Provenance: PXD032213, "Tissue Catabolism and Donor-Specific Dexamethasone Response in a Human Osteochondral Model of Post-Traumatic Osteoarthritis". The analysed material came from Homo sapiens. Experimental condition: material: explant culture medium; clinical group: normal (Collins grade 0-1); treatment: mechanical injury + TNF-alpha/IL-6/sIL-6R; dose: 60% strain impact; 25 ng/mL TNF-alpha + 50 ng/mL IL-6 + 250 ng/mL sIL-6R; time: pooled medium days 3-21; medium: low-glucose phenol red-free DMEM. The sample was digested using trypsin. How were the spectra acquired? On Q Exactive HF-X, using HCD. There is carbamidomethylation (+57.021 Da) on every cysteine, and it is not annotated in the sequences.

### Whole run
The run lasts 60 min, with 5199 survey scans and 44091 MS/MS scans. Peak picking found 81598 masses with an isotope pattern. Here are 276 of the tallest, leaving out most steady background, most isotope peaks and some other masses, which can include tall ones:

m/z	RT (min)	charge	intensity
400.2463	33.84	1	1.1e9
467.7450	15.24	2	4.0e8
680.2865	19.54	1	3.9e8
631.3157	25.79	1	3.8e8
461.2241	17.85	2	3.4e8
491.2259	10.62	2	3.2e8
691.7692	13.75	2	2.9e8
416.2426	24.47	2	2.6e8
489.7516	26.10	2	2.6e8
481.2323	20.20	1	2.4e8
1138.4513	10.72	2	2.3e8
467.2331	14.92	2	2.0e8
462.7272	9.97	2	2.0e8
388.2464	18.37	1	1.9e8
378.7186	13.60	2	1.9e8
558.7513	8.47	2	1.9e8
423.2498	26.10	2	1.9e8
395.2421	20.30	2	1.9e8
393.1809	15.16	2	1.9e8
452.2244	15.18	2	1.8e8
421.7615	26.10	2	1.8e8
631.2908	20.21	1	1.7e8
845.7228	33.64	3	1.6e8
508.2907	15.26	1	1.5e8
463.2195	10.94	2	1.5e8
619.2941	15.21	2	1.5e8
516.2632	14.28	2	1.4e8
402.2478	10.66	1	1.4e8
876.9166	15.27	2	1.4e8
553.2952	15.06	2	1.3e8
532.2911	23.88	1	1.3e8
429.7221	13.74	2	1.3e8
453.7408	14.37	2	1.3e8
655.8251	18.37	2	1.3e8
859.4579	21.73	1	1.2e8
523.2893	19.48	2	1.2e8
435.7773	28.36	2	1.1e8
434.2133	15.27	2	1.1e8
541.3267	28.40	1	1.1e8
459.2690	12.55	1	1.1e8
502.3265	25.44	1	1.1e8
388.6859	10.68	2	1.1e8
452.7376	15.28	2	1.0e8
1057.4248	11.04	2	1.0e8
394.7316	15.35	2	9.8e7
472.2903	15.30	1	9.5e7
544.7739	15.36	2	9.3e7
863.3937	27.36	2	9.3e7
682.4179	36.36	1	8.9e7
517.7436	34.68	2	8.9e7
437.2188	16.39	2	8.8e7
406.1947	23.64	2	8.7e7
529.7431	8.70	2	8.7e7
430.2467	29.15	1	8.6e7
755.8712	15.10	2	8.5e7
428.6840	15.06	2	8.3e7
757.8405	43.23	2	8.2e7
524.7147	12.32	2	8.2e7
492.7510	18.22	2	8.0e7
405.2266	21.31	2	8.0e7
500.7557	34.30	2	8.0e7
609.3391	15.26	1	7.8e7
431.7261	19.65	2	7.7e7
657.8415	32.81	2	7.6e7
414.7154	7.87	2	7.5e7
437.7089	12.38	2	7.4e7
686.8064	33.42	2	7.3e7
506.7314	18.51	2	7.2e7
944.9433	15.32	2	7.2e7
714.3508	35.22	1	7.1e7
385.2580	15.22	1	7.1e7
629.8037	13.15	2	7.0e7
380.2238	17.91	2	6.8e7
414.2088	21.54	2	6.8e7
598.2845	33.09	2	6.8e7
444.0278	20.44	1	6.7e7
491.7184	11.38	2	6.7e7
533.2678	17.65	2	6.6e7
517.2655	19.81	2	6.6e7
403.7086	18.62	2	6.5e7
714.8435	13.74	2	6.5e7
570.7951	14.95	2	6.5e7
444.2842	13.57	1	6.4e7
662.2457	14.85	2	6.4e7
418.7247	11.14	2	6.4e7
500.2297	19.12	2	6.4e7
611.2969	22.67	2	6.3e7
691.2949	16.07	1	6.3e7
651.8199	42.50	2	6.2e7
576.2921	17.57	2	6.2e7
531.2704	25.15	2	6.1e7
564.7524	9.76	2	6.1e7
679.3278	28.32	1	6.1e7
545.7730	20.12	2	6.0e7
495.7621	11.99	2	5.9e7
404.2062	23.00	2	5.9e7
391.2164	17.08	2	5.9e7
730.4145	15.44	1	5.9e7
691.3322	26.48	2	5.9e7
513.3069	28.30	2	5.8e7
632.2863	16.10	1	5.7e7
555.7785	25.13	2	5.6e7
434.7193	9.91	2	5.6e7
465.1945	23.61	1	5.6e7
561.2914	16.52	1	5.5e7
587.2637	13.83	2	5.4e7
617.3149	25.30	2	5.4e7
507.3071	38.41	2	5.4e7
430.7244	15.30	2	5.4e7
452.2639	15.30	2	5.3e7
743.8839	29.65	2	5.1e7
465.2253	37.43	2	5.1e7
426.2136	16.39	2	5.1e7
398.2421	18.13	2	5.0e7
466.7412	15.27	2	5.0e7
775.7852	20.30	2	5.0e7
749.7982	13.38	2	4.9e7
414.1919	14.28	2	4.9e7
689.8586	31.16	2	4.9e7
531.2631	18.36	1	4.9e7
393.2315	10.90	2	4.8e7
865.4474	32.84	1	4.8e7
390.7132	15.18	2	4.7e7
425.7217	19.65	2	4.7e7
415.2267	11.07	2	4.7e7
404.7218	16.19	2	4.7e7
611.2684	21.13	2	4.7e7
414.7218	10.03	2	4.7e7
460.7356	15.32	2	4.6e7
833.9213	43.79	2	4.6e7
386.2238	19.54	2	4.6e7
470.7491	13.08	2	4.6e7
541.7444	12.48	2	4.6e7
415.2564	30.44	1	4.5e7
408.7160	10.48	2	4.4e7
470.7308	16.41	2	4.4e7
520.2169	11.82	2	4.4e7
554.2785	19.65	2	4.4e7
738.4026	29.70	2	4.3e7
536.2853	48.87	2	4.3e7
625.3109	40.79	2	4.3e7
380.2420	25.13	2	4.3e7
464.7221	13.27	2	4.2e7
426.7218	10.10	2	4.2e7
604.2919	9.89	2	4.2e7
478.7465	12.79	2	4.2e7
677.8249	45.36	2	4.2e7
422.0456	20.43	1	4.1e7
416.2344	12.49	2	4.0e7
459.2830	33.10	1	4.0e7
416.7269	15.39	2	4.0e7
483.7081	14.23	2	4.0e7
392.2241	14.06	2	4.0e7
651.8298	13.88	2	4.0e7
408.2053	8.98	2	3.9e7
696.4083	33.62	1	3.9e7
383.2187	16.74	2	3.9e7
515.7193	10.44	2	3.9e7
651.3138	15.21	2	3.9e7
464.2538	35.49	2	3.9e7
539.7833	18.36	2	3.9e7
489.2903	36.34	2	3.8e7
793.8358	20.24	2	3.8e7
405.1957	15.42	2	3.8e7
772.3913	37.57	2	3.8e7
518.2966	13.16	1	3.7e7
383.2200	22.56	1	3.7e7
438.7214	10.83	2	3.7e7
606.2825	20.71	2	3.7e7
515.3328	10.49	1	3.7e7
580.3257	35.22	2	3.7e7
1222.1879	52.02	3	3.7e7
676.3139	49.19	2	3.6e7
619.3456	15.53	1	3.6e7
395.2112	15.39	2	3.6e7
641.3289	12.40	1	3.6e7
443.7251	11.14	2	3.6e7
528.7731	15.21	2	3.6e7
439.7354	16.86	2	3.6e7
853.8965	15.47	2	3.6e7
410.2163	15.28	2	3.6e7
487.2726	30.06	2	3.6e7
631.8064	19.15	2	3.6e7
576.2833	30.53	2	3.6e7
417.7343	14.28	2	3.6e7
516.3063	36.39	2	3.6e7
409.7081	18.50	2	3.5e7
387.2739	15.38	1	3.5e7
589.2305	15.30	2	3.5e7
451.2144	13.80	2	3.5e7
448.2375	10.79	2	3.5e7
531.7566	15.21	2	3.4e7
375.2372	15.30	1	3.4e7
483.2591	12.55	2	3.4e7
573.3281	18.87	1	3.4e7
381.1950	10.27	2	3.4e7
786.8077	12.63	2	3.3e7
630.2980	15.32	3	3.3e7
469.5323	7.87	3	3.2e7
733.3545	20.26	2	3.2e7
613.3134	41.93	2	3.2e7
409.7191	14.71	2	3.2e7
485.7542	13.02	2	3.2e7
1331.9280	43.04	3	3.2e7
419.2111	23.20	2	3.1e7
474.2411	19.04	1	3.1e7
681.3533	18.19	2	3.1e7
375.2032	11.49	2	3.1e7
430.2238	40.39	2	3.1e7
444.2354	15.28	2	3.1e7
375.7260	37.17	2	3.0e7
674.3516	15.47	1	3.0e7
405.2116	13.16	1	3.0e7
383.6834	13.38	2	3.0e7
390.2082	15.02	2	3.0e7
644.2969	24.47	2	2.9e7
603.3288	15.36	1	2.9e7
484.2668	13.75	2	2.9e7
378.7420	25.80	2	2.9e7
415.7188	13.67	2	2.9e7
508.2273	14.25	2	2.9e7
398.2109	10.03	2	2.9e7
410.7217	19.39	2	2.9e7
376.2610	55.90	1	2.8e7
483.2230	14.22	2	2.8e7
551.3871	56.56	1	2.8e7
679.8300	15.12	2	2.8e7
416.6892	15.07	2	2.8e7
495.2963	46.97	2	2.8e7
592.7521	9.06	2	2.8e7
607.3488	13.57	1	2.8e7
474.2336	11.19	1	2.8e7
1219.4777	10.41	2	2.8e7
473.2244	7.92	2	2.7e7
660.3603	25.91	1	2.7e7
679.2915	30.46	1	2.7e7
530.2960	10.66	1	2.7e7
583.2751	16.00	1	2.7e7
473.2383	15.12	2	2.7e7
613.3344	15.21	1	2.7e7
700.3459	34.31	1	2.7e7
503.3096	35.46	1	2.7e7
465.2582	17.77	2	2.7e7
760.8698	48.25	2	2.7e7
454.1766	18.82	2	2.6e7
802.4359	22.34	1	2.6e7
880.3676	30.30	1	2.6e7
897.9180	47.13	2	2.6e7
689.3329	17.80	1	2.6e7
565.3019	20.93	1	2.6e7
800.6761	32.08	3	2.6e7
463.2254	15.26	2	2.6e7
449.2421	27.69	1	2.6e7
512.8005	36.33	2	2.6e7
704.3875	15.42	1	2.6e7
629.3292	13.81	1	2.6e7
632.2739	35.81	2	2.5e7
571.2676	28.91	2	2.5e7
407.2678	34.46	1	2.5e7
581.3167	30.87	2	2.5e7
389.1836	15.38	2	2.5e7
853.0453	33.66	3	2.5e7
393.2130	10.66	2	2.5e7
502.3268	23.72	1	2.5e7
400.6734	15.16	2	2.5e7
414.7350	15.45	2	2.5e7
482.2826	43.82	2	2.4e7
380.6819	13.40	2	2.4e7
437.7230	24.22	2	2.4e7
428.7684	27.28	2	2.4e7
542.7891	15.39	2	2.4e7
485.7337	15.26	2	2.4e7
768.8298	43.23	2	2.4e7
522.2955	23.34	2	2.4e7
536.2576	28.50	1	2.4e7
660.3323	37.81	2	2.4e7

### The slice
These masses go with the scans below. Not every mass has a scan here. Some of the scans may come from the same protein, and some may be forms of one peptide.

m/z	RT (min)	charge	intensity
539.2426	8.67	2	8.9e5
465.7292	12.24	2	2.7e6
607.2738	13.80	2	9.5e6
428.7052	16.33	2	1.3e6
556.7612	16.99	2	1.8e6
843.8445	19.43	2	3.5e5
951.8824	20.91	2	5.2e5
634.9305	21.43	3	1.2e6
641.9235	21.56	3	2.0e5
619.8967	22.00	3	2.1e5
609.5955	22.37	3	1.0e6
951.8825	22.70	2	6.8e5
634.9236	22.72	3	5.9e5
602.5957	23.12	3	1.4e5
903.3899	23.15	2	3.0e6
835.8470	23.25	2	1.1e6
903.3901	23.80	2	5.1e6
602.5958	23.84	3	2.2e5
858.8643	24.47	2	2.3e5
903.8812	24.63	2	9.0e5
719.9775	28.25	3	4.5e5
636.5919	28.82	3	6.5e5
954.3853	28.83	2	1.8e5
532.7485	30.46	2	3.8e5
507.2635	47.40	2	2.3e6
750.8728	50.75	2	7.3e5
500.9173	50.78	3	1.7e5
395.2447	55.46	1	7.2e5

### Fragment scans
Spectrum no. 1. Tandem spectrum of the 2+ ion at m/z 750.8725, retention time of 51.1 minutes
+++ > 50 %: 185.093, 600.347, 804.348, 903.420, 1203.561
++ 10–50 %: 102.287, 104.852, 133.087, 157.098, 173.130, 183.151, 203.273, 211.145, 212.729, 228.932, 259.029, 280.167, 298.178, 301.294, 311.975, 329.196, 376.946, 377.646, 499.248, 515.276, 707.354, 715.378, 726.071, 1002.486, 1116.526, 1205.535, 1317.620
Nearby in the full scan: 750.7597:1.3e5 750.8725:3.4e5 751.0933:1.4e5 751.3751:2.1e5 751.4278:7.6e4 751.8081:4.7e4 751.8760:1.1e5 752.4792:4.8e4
Peak assignments:
903.420	y7
1203.561	y10
804.348	y6
185.093	b2
1116.526	y9
298.178	b3
157.098	a2
280.167	b3-H2O
211.145	int(PL)
329.196	y3
183.151	int(PL-CO)
1002.486	y8
515.276	y4
707.354	y12++
499.248	b5
Likeliest peptide: SPLSNVVCEWGPR (prob. 0.99)

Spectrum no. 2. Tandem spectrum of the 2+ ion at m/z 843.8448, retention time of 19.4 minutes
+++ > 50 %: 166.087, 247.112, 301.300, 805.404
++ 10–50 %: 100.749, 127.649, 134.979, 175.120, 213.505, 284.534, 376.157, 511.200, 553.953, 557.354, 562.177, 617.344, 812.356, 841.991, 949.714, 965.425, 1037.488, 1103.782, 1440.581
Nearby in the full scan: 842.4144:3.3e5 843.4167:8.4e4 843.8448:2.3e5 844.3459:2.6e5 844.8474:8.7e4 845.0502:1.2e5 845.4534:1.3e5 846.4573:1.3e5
Peak assignments:
247.112	b2
805.404	y7
1440.581	y12
965.425	y8
175.120	y1
617.344	y5
376.157	b3
Likeliest peptide: VM[+15.9949]ECDACGMQQSVR (prob. 0.90)

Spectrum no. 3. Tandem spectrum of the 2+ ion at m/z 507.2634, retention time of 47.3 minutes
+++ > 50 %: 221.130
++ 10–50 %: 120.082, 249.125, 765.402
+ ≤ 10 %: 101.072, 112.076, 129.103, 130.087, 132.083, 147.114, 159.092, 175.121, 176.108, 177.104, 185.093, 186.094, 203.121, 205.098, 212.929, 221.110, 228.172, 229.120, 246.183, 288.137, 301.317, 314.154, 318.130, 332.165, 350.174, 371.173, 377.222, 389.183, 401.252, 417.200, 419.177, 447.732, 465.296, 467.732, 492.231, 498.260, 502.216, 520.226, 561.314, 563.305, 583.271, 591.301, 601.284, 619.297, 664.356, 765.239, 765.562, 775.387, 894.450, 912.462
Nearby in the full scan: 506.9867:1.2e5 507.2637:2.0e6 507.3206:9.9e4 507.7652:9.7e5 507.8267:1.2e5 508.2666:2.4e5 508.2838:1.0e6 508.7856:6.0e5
Peak assignments:
221.130	a2
765.402	y6
120.082	imm(F)
249.125	b2
389.183	int(TTW)
147.114	y1
246.183	y2
664.356	y5
371.173	int(TTW-H2O)
377.222	y3
563.305	y4
159.092	imm(W)
520.226	int(TTWM)
130.087	y1-NH3
129.103	y1-H2O
288.137	int(TW)
498.260	precursor-H2O++
318.130	int(WM)
619.297	b5-H2O
912.462	y7
447.732	y7-H2O++
419.177	int(TWM)
228.172	y2-H2O
350.174	b3
417.200	int(WMV)
332.165	b3-H2O
Likeliest peptide: TFTTWMVK (prob. 0.99)

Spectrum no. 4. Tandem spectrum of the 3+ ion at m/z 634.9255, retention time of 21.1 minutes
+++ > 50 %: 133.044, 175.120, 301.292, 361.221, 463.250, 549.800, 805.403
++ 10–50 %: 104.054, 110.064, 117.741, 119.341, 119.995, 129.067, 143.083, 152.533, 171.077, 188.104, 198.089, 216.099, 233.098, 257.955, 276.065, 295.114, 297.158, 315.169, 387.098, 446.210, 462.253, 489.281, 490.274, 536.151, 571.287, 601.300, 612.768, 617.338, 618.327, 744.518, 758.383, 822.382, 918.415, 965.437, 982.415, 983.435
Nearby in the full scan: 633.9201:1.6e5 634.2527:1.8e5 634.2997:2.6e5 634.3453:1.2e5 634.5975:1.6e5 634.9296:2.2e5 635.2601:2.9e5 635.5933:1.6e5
Peak assignments:
133.044	imm(C(cam))
175.120	y1
361.221	y3
618.327	y5
822.382	y7
188.104	a2
489.281	y4
216.099	b2
198.089	b2-H2O
758.383	y7-CH4SO
315.169	b3
297.158	b3-H2O
104.054	imm(M)
982.415	y8
918.415	y8-CH4SO
536.151	int(MECD)
446.210	b4
601.300	y5-NH3
Likeliest peptide: NTVMECDACGM[+15.9949]Q[+0.9840]QSVR (prob. 0.75); alternatively NTVMECDACGM[+15.9949]QQ[+0.9840]SVR (prob. 0.20)

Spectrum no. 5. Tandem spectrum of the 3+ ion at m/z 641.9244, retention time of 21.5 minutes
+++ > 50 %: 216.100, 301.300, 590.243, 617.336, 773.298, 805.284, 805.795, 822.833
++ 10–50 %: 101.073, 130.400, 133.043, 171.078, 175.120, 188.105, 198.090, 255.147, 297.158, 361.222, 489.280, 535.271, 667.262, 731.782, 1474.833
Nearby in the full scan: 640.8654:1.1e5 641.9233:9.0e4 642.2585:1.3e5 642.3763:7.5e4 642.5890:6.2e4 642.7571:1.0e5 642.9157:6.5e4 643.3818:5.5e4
Peak assignments:
216.100	b2
617.336	y5
361.222	y3
731.782	y12++
175.120	y1
489.280	y4
133.043	imm(C(cam))
188.105	a2
297.158	b3-H2O
198.090	b2-H2O
667.262	y11++
101.073	imm(Q)
Likeliest peptide: NTVM[+15.9949]ECDACGMQQSVR with a sodium ion in place of a proton (+21.982 Da) (unlocalised) (prob. 0.80); alternatively NTVMECDACGM[+15.9949]QQSVR + a sodium ion in place of a proton (+21.982 Da) (site open) (prob. 0.05)

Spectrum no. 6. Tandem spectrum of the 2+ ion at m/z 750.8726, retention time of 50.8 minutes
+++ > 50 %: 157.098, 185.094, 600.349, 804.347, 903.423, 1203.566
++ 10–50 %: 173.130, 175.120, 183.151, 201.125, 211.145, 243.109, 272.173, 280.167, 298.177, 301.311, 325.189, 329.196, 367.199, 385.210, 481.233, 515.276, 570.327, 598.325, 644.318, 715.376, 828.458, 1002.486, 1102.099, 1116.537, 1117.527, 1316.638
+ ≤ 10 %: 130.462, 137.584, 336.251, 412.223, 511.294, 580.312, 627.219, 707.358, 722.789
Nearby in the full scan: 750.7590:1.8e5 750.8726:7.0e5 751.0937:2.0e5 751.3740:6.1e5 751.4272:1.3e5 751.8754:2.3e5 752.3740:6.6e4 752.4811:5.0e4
The same precursor as scan 1 and at about the same time. The peaks in common include that scan's y3, y4, y6, y7, y8, y9, y10 and y12++.
Peak assignments:
903.423	y7
1203.566	y10
185.094	b2
804.347	y6
157.098	a2
1116.537	y9
298.177	b3
1002.486	y8
280.167	b3-H2O
515.276	y4
1316.638	y11
385.210	b4
183.151	int(PL-CO)
173.130	int(LS-CO)
201.125	int(LS)
598.325	b6
211.145	int(PL)
272.173	y2
329.196	y3
570.327	a6
367.199	b4-H2O
644.318	y5
175.120	y1
580.312	b6-H2O
511.294	int(PLSNV)
412.223	int(PLSN)
707.358	y12++
Likeliest peptide: SPLSNVVCEWGPR (prob. 0.99)

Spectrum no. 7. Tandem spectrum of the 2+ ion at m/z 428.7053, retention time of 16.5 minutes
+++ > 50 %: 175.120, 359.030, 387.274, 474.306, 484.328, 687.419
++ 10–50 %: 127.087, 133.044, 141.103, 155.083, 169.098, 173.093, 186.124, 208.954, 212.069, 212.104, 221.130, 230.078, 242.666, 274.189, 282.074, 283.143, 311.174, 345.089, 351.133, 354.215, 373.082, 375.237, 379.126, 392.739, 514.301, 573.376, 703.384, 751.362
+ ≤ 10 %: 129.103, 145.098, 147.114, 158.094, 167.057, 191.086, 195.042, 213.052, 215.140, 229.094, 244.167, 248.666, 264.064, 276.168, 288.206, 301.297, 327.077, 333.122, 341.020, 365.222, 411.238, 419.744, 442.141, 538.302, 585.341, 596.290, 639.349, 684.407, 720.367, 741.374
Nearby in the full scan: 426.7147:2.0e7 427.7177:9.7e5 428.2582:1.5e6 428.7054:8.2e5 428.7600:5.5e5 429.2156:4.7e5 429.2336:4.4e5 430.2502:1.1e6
Peak assignments:
175.120	y1
484.328	y4
387.274	y3
274.189	y2
373.082	b3
133.044	imm(C(cam))
345.089	a3
242.666	y4++
158.094	y1-NH3
213.052	b2
195.042	b2-H2O
741.374	y6
Likeliest peptide: DN[-17.0265]CPLVR (prob. 0.75); alternatively other (prob. 0.25)

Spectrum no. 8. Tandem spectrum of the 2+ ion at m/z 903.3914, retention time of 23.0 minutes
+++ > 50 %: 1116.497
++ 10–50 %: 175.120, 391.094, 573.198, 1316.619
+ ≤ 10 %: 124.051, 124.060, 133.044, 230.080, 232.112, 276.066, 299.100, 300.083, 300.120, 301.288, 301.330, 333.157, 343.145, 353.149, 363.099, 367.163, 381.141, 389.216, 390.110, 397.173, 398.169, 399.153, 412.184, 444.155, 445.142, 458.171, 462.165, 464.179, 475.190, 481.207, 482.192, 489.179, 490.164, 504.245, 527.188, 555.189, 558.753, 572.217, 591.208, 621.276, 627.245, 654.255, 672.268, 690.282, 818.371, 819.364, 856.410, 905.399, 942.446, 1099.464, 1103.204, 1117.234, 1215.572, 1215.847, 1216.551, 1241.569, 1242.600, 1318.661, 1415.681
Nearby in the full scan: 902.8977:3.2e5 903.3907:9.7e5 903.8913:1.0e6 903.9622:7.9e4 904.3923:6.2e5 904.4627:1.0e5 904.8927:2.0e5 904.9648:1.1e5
Peak assignments:
1116.497	y10
1316.619	y12
573.198	b5-H2O
391.094	b3
175.120	y1
1215.572	y11
389.216	y3
672.268	b6-H2O
276.066	int(N[+0.9840]C)
133.044	imm(C(cam))
462.165	a4
490.164	b4
558.753	y10++
363.099	a3
1415.681	y13
591.208	b5
504.245	y4
1099.464	y10-NH3
905.399	y8
818.371	y7
690.282	b6
Likeliest peptide: DN[+0.9840]CVTVPNSGQEDVDR (prob. 0.95)

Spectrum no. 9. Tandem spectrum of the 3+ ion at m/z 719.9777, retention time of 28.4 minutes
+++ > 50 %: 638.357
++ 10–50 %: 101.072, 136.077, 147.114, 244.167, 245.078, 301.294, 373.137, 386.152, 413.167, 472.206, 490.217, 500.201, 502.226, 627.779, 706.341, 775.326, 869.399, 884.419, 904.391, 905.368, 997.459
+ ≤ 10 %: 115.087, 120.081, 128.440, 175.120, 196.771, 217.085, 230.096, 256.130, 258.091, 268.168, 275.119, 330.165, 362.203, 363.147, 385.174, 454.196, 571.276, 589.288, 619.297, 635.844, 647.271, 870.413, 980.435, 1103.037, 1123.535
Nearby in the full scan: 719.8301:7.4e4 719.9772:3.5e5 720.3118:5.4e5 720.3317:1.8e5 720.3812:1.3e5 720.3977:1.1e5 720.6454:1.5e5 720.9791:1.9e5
Peak assignments:
472.206	a5
627.779	y10++
706.341	y6
869.399	y7
386.152	int(PCQ)
136.077	imm(Y)
997.459	y8
775.326	b7
413.167	int(PAED)
500.201	b5
147.114	y1
101.072	imm(Q)
120.081	imm(F)
980.435	y8-NH3
362.203	y3
385.174	b4
619.297	y5
256.130	b3
647.271	b6
Likeliest peptide: SPAEDFQEPCQYSQESQK (prob. 0.99)

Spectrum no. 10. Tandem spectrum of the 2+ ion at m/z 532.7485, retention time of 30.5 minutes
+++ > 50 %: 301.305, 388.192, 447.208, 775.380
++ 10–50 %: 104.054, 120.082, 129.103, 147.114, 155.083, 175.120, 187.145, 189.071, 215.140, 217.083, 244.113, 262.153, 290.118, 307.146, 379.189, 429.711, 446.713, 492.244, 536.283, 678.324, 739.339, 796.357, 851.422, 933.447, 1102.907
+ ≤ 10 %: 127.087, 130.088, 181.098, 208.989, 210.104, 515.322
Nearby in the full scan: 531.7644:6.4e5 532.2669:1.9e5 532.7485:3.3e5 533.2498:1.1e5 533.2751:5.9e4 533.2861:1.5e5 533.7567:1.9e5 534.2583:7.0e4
Peak assignments:
388.192	y6++
775.380	y6
429.711	y7-H2O++
678.324	y5
492.244	y4
290.118	b3
262.153	y2
189.071	b2
104.054	imm(M)
933.447	y8
175.120	y1
379.189	y6-H2O++
217.083	int(ES)
Likeliest peptide: MGTPWTESR (prob. 0.99)

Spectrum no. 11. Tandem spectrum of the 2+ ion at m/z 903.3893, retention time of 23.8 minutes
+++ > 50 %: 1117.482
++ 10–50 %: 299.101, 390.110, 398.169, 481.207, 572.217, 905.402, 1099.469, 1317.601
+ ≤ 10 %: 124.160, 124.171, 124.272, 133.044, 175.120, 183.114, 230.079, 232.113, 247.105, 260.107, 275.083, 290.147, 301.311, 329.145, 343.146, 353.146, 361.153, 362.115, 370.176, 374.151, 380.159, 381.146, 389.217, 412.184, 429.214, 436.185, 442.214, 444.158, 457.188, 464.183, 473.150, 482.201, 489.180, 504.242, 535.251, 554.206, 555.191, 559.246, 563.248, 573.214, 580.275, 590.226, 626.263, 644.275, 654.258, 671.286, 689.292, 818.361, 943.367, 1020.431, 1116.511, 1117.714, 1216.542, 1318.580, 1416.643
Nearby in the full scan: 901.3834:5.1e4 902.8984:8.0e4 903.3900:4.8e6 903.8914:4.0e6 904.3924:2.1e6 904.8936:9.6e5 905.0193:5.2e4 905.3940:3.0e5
Same precursor as scan 8. A modification may sit on another residue here, which would move the fragments between the two sites. The peaks in common include that scan's y1, y3, y4, y7 and y8.
Peak assignments:
1117.482	y10
390.110	b3
905.402	y8
572.217	b5-H2O
1099.469	y10-H2O
1317.601	y12
343.146	int(CVT-H2O)
133.044	imm(C(cam))
175.120	y1
1020.431	y9
671.286	b6-H2O
389.217	y3
590.226	b5
559.246	y10++
489.180	b4
230.079	b2
818.361	y7
1216.542	y11
504.242	y4
275.083	int(NC)
232.113	int(CV-CO)
260.107	int(CV)
362.115	a3
361.153	int(CVT)
374.151	int(NCV)
689.292	b6
290.147	y2
Likeliest peptide: DNCVTVPN[+0.9840]SGQEDVDR (prob. 0.99)

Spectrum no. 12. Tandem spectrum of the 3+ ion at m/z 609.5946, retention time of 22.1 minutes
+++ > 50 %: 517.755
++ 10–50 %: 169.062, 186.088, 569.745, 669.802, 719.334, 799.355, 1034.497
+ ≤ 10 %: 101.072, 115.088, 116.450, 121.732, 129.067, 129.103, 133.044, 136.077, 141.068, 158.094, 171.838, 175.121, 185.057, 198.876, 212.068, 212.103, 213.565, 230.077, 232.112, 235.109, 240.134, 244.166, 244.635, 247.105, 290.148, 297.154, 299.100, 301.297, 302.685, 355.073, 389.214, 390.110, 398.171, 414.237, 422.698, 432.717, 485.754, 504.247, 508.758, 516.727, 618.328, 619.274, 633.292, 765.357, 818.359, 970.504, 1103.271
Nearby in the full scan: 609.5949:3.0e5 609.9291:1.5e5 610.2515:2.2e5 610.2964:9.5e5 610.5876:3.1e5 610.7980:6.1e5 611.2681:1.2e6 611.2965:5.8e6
Peak assignments: none
Likeliest peptide: none found

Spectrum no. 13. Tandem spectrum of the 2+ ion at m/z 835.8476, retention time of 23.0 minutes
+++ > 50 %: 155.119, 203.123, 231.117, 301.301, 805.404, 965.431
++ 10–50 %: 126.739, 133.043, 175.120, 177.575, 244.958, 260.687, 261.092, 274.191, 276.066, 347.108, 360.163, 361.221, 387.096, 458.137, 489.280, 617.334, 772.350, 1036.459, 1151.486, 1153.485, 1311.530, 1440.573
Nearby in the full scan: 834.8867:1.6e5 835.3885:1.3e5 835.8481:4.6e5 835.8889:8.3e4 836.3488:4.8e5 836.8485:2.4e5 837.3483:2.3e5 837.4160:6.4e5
Relative to scan 2, the neutral mass is about 15.99 Da lighter. Shared peaks include scan 2's y1, y5, y7, y8 and y12. Moved by the same mass: scan 2's b2 to 231.117, b3 to 360.163.
Peak assignments:
203.123	a2
965.431	y8
231.117	b2
805.404	y7
1151.486	y10
1036.459	y9
1311.530	y11
361.221	y3
175.120	y1
489.280	y4
276.066	int(CD)
1440.573	y12
617.334	y5
261.092	int(ME)
360.163	b3
274.191	y2
133.043	imm(C(cam))
Likeliest peptide: VMECDACGMQQSVR (prob. 0.99)

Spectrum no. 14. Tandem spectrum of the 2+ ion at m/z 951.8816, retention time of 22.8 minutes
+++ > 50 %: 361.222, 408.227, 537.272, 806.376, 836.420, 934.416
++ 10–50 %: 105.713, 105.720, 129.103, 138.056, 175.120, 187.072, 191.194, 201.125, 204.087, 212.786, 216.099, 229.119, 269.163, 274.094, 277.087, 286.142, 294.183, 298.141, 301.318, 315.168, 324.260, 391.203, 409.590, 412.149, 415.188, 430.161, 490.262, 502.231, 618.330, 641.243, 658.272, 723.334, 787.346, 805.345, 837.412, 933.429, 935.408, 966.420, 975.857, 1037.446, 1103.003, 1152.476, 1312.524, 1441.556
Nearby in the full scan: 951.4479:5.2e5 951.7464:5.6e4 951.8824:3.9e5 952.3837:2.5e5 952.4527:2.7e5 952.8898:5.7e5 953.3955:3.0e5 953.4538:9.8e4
Peak assignments:
806.376	y7
361.222	y3
1441.556	y12
175.120	y1
618.330	y5
298.141	b3-NH3
1312.524	y11
966.420	y8
216.099	b2
1037.446	y9
315.168	b3
1152.476	y10
490.262	y4
Likeliest peptide: NTVM[+15.9949]ECDACGMQQ[+0.9840]SVR (prob. 0.95)

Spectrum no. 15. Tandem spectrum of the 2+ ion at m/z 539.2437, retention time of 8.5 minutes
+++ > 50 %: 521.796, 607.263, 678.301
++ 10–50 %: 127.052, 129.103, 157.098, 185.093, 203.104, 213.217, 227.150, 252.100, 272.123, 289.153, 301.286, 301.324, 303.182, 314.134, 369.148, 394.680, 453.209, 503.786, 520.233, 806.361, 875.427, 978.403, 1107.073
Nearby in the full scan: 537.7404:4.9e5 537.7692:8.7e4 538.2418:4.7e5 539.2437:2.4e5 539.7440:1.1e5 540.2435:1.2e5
Peak assignments:
607.263	y5
678.301	y6
453.209	b5-H2O
978.403	y9
520.233	y4
157.098	b2
394.680	y7-H2O++
129.103	a2
303.182	y2
806.361	y7
272.123	b3
Likeliest peptide: VGDQASGCQR (prob. 0.99)

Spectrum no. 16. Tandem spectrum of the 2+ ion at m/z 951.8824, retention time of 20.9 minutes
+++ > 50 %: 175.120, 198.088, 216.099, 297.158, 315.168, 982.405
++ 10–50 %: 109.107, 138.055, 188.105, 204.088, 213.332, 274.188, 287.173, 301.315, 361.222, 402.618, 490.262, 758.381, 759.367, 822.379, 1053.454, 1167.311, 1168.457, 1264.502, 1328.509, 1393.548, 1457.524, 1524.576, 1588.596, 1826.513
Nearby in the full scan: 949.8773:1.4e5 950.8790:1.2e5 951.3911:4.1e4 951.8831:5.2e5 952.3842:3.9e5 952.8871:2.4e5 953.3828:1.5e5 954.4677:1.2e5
The same precursor as scan 14, but 2 min earlier. A modification may sit on another residue here, which would move the fragments between the two sites. Recurring here: that scan's b2, b3, y1, y3 and y4.
Peak assignments:
216.099	b2
297.158	b3-H2O
315.168	b3
198.088	b2-H2O
982.405	y8
175.120	y1
822.379	y7
1264.502	y11-CH4SO
1053.454	y9
361.222	y3
188.105	a2
1588.596	y13
1328.509	y11
287.173	a3
758.381	y7-CH4SO
490.262	y4
1393.548	y12-CH4SO
274.188	y2
Likeliest peptide: NTVMECDACGM[+15.9949]QQ[+0.9840]SVR (prob. 0.95); alternatively NTVMECDACGM[+15.9949]Q[+0.9840]QSVR (prob. 0.05)

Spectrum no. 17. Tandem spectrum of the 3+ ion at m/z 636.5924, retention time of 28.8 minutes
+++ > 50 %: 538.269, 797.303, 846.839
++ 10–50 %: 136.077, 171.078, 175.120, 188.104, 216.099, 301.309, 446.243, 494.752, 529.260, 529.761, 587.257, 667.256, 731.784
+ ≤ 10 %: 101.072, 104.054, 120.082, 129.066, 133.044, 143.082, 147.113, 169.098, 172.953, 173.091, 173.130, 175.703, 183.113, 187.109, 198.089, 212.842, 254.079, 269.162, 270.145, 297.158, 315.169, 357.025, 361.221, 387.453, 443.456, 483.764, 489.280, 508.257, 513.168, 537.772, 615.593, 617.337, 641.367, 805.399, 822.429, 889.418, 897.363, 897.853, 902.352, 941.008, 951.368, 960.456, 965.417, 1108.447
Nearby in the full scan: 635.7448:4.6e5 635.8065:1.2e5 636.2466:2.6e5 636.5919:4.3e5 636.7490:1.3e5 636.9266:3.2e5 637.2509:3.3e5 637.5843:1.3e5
Against scan 13, this peptide measures about 237.07 Da heavier. Shared peaks include that scan's y1, y3, y4, y5 and y7.
Peak assignments:
797.303	y13++
846.839	y14++
731.784	y12++
175.120	y1
216.099	b2
667.256	y11++
188.104	a2
297.158	b3-H2O
617.337	y5
198.089	b2-H2O
805.399	y7
133.044	imm(C(cam))
489.280	y4
361.221	y3
897.363	y15++
104.054	imm(M)
101.072	imm(Q)
169.098	int(SV-H2O)
315.169	b3
187.109	int(SV)
Likeliest peptide: NTVMECDACGMQQSVR and a sodium ion in place of a proton (+21.982 Da), position not fixed by the fragments (prob. 0.90)

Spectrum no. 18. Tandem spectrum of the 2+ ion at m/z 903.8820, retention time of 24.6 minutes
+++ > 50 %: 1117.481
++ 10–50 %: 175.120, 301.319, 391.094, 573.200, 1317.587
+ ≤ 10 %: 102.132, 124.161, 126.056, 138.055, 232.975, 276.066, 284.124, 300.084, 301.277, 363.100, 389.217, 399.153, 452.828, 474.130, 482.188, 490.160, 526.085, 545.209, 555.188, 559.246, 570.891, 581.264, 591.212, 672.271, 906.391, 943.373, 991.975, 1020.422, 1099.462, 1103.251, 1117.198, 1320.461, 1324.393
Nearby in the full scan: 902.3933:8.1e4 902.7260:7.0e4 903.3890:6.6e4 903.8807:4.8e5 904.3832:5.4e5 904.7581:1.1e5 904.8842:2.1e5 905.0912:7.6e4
Against scan 8, this peptide measures about 0.98 Da heavier. Shared peaks include that scan's b3, b4, b5, y1 and y3. Moved by the same mass, divided by the ion's charge: scan 8's y8 to 906.391, y10 to 1117.481, y10++ to 559.246, y12 to 1317.587.
Peak assignments:
1117.481	y10
391.094	b3
573.200	b5-H2O
1317.587	y12
175.120	y1
1099.462	y10-H2O
906.391	y8
672.271	b6-H2O
591.212	b5
490.160	b4
559.246	y10++
1020.422	y9
276.066	int(N[+0.9840]C)
363.100	a3
389.217	y3
Likeliest peptide: DN[+0.9840]CVTVPNSGQ[+0.9840]EDVDR (prob. 0.75); alternatively DN[+0.9840]CVTVPN[+0.9840]SGQEDVDR (prob. 0.20)

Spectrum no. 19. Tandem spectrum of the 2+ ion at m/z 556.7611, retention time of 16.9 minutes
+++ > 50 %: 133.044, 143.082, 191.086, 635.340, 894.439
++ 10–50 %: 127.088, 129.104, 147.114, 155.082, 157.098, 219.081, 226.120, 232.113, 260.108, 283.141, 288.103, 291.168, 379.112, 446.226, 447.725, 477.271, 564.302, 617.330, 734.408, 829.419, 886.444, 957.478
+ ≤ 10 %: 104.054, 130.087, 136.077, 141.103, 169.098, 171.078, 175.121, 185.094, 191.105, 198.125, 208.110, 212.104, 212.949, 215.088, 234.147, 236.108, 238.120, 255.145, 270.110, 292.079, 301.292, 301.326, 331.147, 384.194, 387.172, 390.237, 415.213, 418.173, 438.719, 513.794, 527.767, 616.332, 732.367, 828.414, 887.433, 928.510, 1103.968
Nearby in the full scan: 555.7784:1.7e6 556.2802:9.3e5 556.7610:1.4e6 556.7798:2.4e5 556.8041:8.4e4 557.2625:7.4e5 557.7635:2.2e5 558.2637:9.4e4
Peak assignments:
635.340	y7
191.086	a2
133.044	imm(C(cam))
894.439	y9
734.408	y8
232.113	int(CV-CO)
219.081	b2
564.302	y6
379.112	b3
291.168	y3
260.108	int(CV)
447.725	y9++
129.104	y1-H2O
157.098	int(VG)
147.114	y1
617.330	y7-H2O
477.271	y5
438.719	y9-H2O++
390.237	y4
130.087	y1-NH3
234.147	y2
104.054	imm(M)
331.147	int(CVA)
292.079	int(MC)
Likeliest peptide: SMCVASSVGSK (prob. 0.99)

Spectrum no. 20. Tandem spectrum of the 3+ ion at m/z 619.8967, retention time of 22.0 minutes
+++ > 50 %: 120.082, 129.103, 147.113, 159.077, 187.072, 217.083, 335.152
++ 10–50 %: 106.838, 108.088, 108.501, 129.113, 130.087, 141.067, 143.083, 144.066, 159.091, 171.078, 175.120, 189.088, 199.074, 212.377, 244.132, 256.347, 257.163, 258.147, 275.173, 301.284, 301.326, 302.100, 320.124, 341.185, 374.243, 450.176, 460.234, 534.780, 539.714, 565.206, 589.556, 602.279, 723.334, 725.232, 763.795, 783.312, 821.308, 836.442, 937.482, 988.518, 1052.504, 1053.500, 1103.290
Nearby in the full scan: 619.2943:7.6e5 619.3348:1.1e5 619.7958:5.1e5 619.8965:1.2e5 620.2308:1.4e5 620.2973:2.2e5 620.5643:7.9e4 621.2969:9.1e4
Peak assignments:
335.152	y2
217.083	b2
189.088	a2
199.074	b2-H2O
821.308	y13++
450.176	y3
159.091	imm(W)
565.206	y4
763.795	y12++
175.120	y1
725.232	y5
129.113	imm(R)
Likeliest peptide: N[+0.9840]TDEDKWGDACDN[+0.9840]CR (prob. 0.98)

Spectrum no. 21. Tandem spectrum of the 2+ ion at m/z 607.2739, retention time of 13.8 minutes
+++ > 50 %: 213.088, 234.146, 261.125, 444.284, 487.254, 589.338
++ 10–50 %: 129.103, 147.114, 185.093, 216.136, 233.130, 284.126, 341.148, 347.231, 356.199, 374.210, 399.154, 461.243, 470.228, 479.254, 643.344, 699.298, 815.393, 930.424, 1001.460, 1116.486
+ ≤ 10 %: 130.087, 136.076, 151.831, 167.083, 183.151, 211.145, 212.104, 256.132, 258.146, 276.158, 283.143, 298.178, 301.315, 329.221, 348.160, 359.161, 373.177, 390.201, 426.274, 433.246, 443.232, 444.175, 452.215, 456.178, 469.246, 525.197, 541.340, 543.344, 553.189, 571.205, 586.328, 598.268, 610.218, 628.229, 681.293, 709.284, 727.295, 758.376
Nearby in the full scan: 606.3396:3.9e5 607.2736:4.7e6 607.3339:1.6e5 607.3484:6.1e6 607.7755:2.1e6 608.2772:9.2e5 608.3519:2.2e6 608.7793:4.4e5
Peak assignments:
487.254	y4
213.088	b2
185.093	a2
399.154	b4
284.126	b3
815.393	y8
1116.486	y11
643.344	y6
341.148	int(PNE)
1001.460	y10
147.114	y1
129.103	y1-H2O
470.228	y4-NH3
930.424	y9
699.298	a8
571.205	b6
212.104	int(PN)
276.158	y2
727.295	b8
390.201	y3
258.146	y2-H2O
130.087	y1-NH3
628.229	b7
469.246	y4-H2O
553.189	b6-H2O
456.178	b5
373.177	y3-NH3
598.268	precursor-H2O++
758.376	y7
610.218	b7-H2O
586.328	y5
709.284	b8-H2O
256.132	a3
Likeliest peptide: PDADGDGVPNEK (prob. 0.99)

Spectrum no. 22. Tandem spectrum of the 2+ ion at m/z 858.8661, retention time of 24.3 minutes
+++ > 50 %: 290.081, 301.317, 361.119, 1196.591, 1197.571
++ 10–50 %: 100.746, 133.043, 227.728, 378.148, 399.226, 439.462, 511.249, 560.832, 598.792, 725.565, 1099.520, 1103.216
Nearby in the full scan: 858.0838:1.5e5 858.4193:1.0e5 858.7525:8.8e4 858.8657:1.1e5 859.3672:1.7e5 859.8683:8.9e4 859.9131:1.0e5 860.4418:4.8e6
Peak assignments:
361.119	b3
290.081	b2
598.792	y12++
133.043	a1
1099.520	y11
Likeliest peptide: CEACPPGYSGPTHQGV (prob. 0.90)

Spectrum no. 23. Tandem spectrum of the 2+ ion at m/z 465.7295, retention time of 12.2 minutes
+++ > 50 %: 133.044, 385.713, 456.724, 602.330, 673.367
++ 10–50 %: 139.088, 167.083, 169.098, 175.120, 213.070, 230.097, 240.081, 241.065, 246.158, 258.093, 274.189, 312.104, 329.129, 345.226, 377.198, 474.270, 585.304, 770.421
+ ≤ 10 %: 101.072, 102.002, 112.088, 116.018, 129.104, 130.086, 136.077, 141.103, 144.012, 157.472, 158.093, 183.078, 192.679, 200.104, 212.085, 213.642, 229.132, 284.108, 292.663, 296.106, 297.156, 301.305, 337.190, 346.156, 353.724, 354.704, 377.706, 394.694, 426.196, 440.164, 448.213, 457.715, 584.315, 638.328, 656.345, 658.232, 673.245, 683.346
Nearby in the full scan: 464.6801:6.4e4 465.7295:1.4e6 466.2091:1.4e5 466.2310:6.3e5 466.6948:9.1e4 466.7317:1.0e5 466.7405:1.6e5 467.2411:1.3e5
Peak assignments:
673.367	y6
385.713	y7++
456.724	precursor-H2O++
602.330	y5
133.044	a1
474.270	y4
329.129	b3
175.120	y1
770.421	y7
345.226	y3
246.158	y2
585.304	y5-NH3
230.097	a2
240.081	b2-H2O
258.093	b2
169.098	int(PA)
377.198	y7-NH3++
141.103	int(PA-CO)
292.663	y5-H2O++
200.104	int(AQ)
656.345	y6-NH3
158.093	y1-NH3
584.315	y5-H2O
101.072	imm(Q)
229.132	y2-NH3
337.190	y6++
440.164	b4-NH3
297.156	int(PAQ)
112.088	imm(R-NH3)
Likeliest peptide: CPAQEVAR (prob. 0.99)

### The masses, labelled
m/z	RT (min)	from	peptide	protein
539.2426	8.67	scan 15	VGDQASGCQR	COMP
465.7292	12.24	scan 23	CPAQEVAR	IL6R
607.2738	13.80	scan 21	PDADGDGVPNEK	COMP
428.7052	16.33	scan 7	DN[-17.0265]CPLVR (uncertain)	COMP, if the peptide is right
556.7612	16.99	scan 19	SMCVASSVGSK	IL6R
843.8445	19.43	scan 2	VM[+15.9949]ECDACGMQQSVR	COMP
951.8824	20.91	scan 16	NTVMECDACGM[+15.9949]QQ[+0.9840]SVR (site uncertain)	COMP
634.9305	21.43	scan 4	NTVMECDACGM[+15.9949]Q[+0.9840]QSVR (site uncertain)	COMP
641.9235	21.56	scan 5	NTVM[+15.9949]ECDACGMQQSVR + a sodium ion in place of a proton (+21.982 Da) (site open) (site uncertain)	COMP
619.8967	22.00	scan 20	N[+0.9840]TDEDKWGDACDN[+0.9840]CR	COMP
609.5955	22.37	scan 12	unassigned	-
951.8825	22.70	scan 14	NTVM[+15.9949]ECDACGMQQ[+0.9840]SVR	COMP
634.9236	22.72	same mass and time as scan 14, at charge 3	NTVM[+15.9949]ECDACGMQQ[+0.9840]SVR	COMP
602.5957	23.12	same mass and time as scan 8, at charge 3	DN[+0.9840]CVTVPNSGQEDVDR	COMP
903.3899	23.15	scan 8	DN[+0.9840]CVTVPNSGQEDVDR	COMP
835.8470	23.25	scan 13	VMECDACGMQQSVR	COMP
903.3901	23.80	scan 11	DNCVTVPN[+0.9840]SGQEDVDR	COMP
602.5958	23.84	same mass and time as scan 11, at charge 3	DNCVTVPN[+0.9840]SGQEDVDR	COMP
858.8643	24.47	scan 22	CEACPPGYSGPTHQGV	COMP
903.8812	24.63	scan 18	DN[+0.9840]CVTVPNSGQ[+0.9840]EDVDR (site uncertain)	COMP
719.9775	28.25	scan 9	SPAEDFQEPCQYSQESQK	IL6R
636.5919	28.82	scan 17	NTVMECDACGMQQSVR, carrying a sodium ion in place of a proton (+21.982 Da) at an undetermined site	COMP
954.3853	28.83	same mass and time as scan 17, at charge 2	NTVMECDACGMQQSVR with a sodium ion in place of a proton (+21.982 Da); the site is not settled	COMP
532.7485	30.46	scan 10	MGTPWTESR	IL6R
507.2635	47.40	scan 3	TFTTWMVK	IL6R
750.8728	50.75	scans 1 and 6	SPLSNVVCEWGPR	IL6R
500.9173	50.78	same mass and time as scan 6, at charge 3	SPLSNVVCEWGPR	IL6R
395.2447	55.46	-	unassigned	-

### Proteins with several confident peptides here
- Scans 1, 3, 6, 9, 10, 19 and 23: 6 peptides of Interleukin-6 receptor subunit alpha (IL6R, P08887). These scans cover residues 25-32, 125-137, 156-173, 191-201, 264-271 and 311-319 of its 468 residues.
- Scans 2, 4, 5, 8, 11, 13, 14, 15, 16, 17, 18, 20, 21 and 22: 7 peptides of Cartilage oligomeric matrix protein (COMP, P49747). These scans cover residues 64-79, 151-166, 214-223, 290-305, 314-325 and 338-352 of its 757 residues. Scan 7 may belong here too.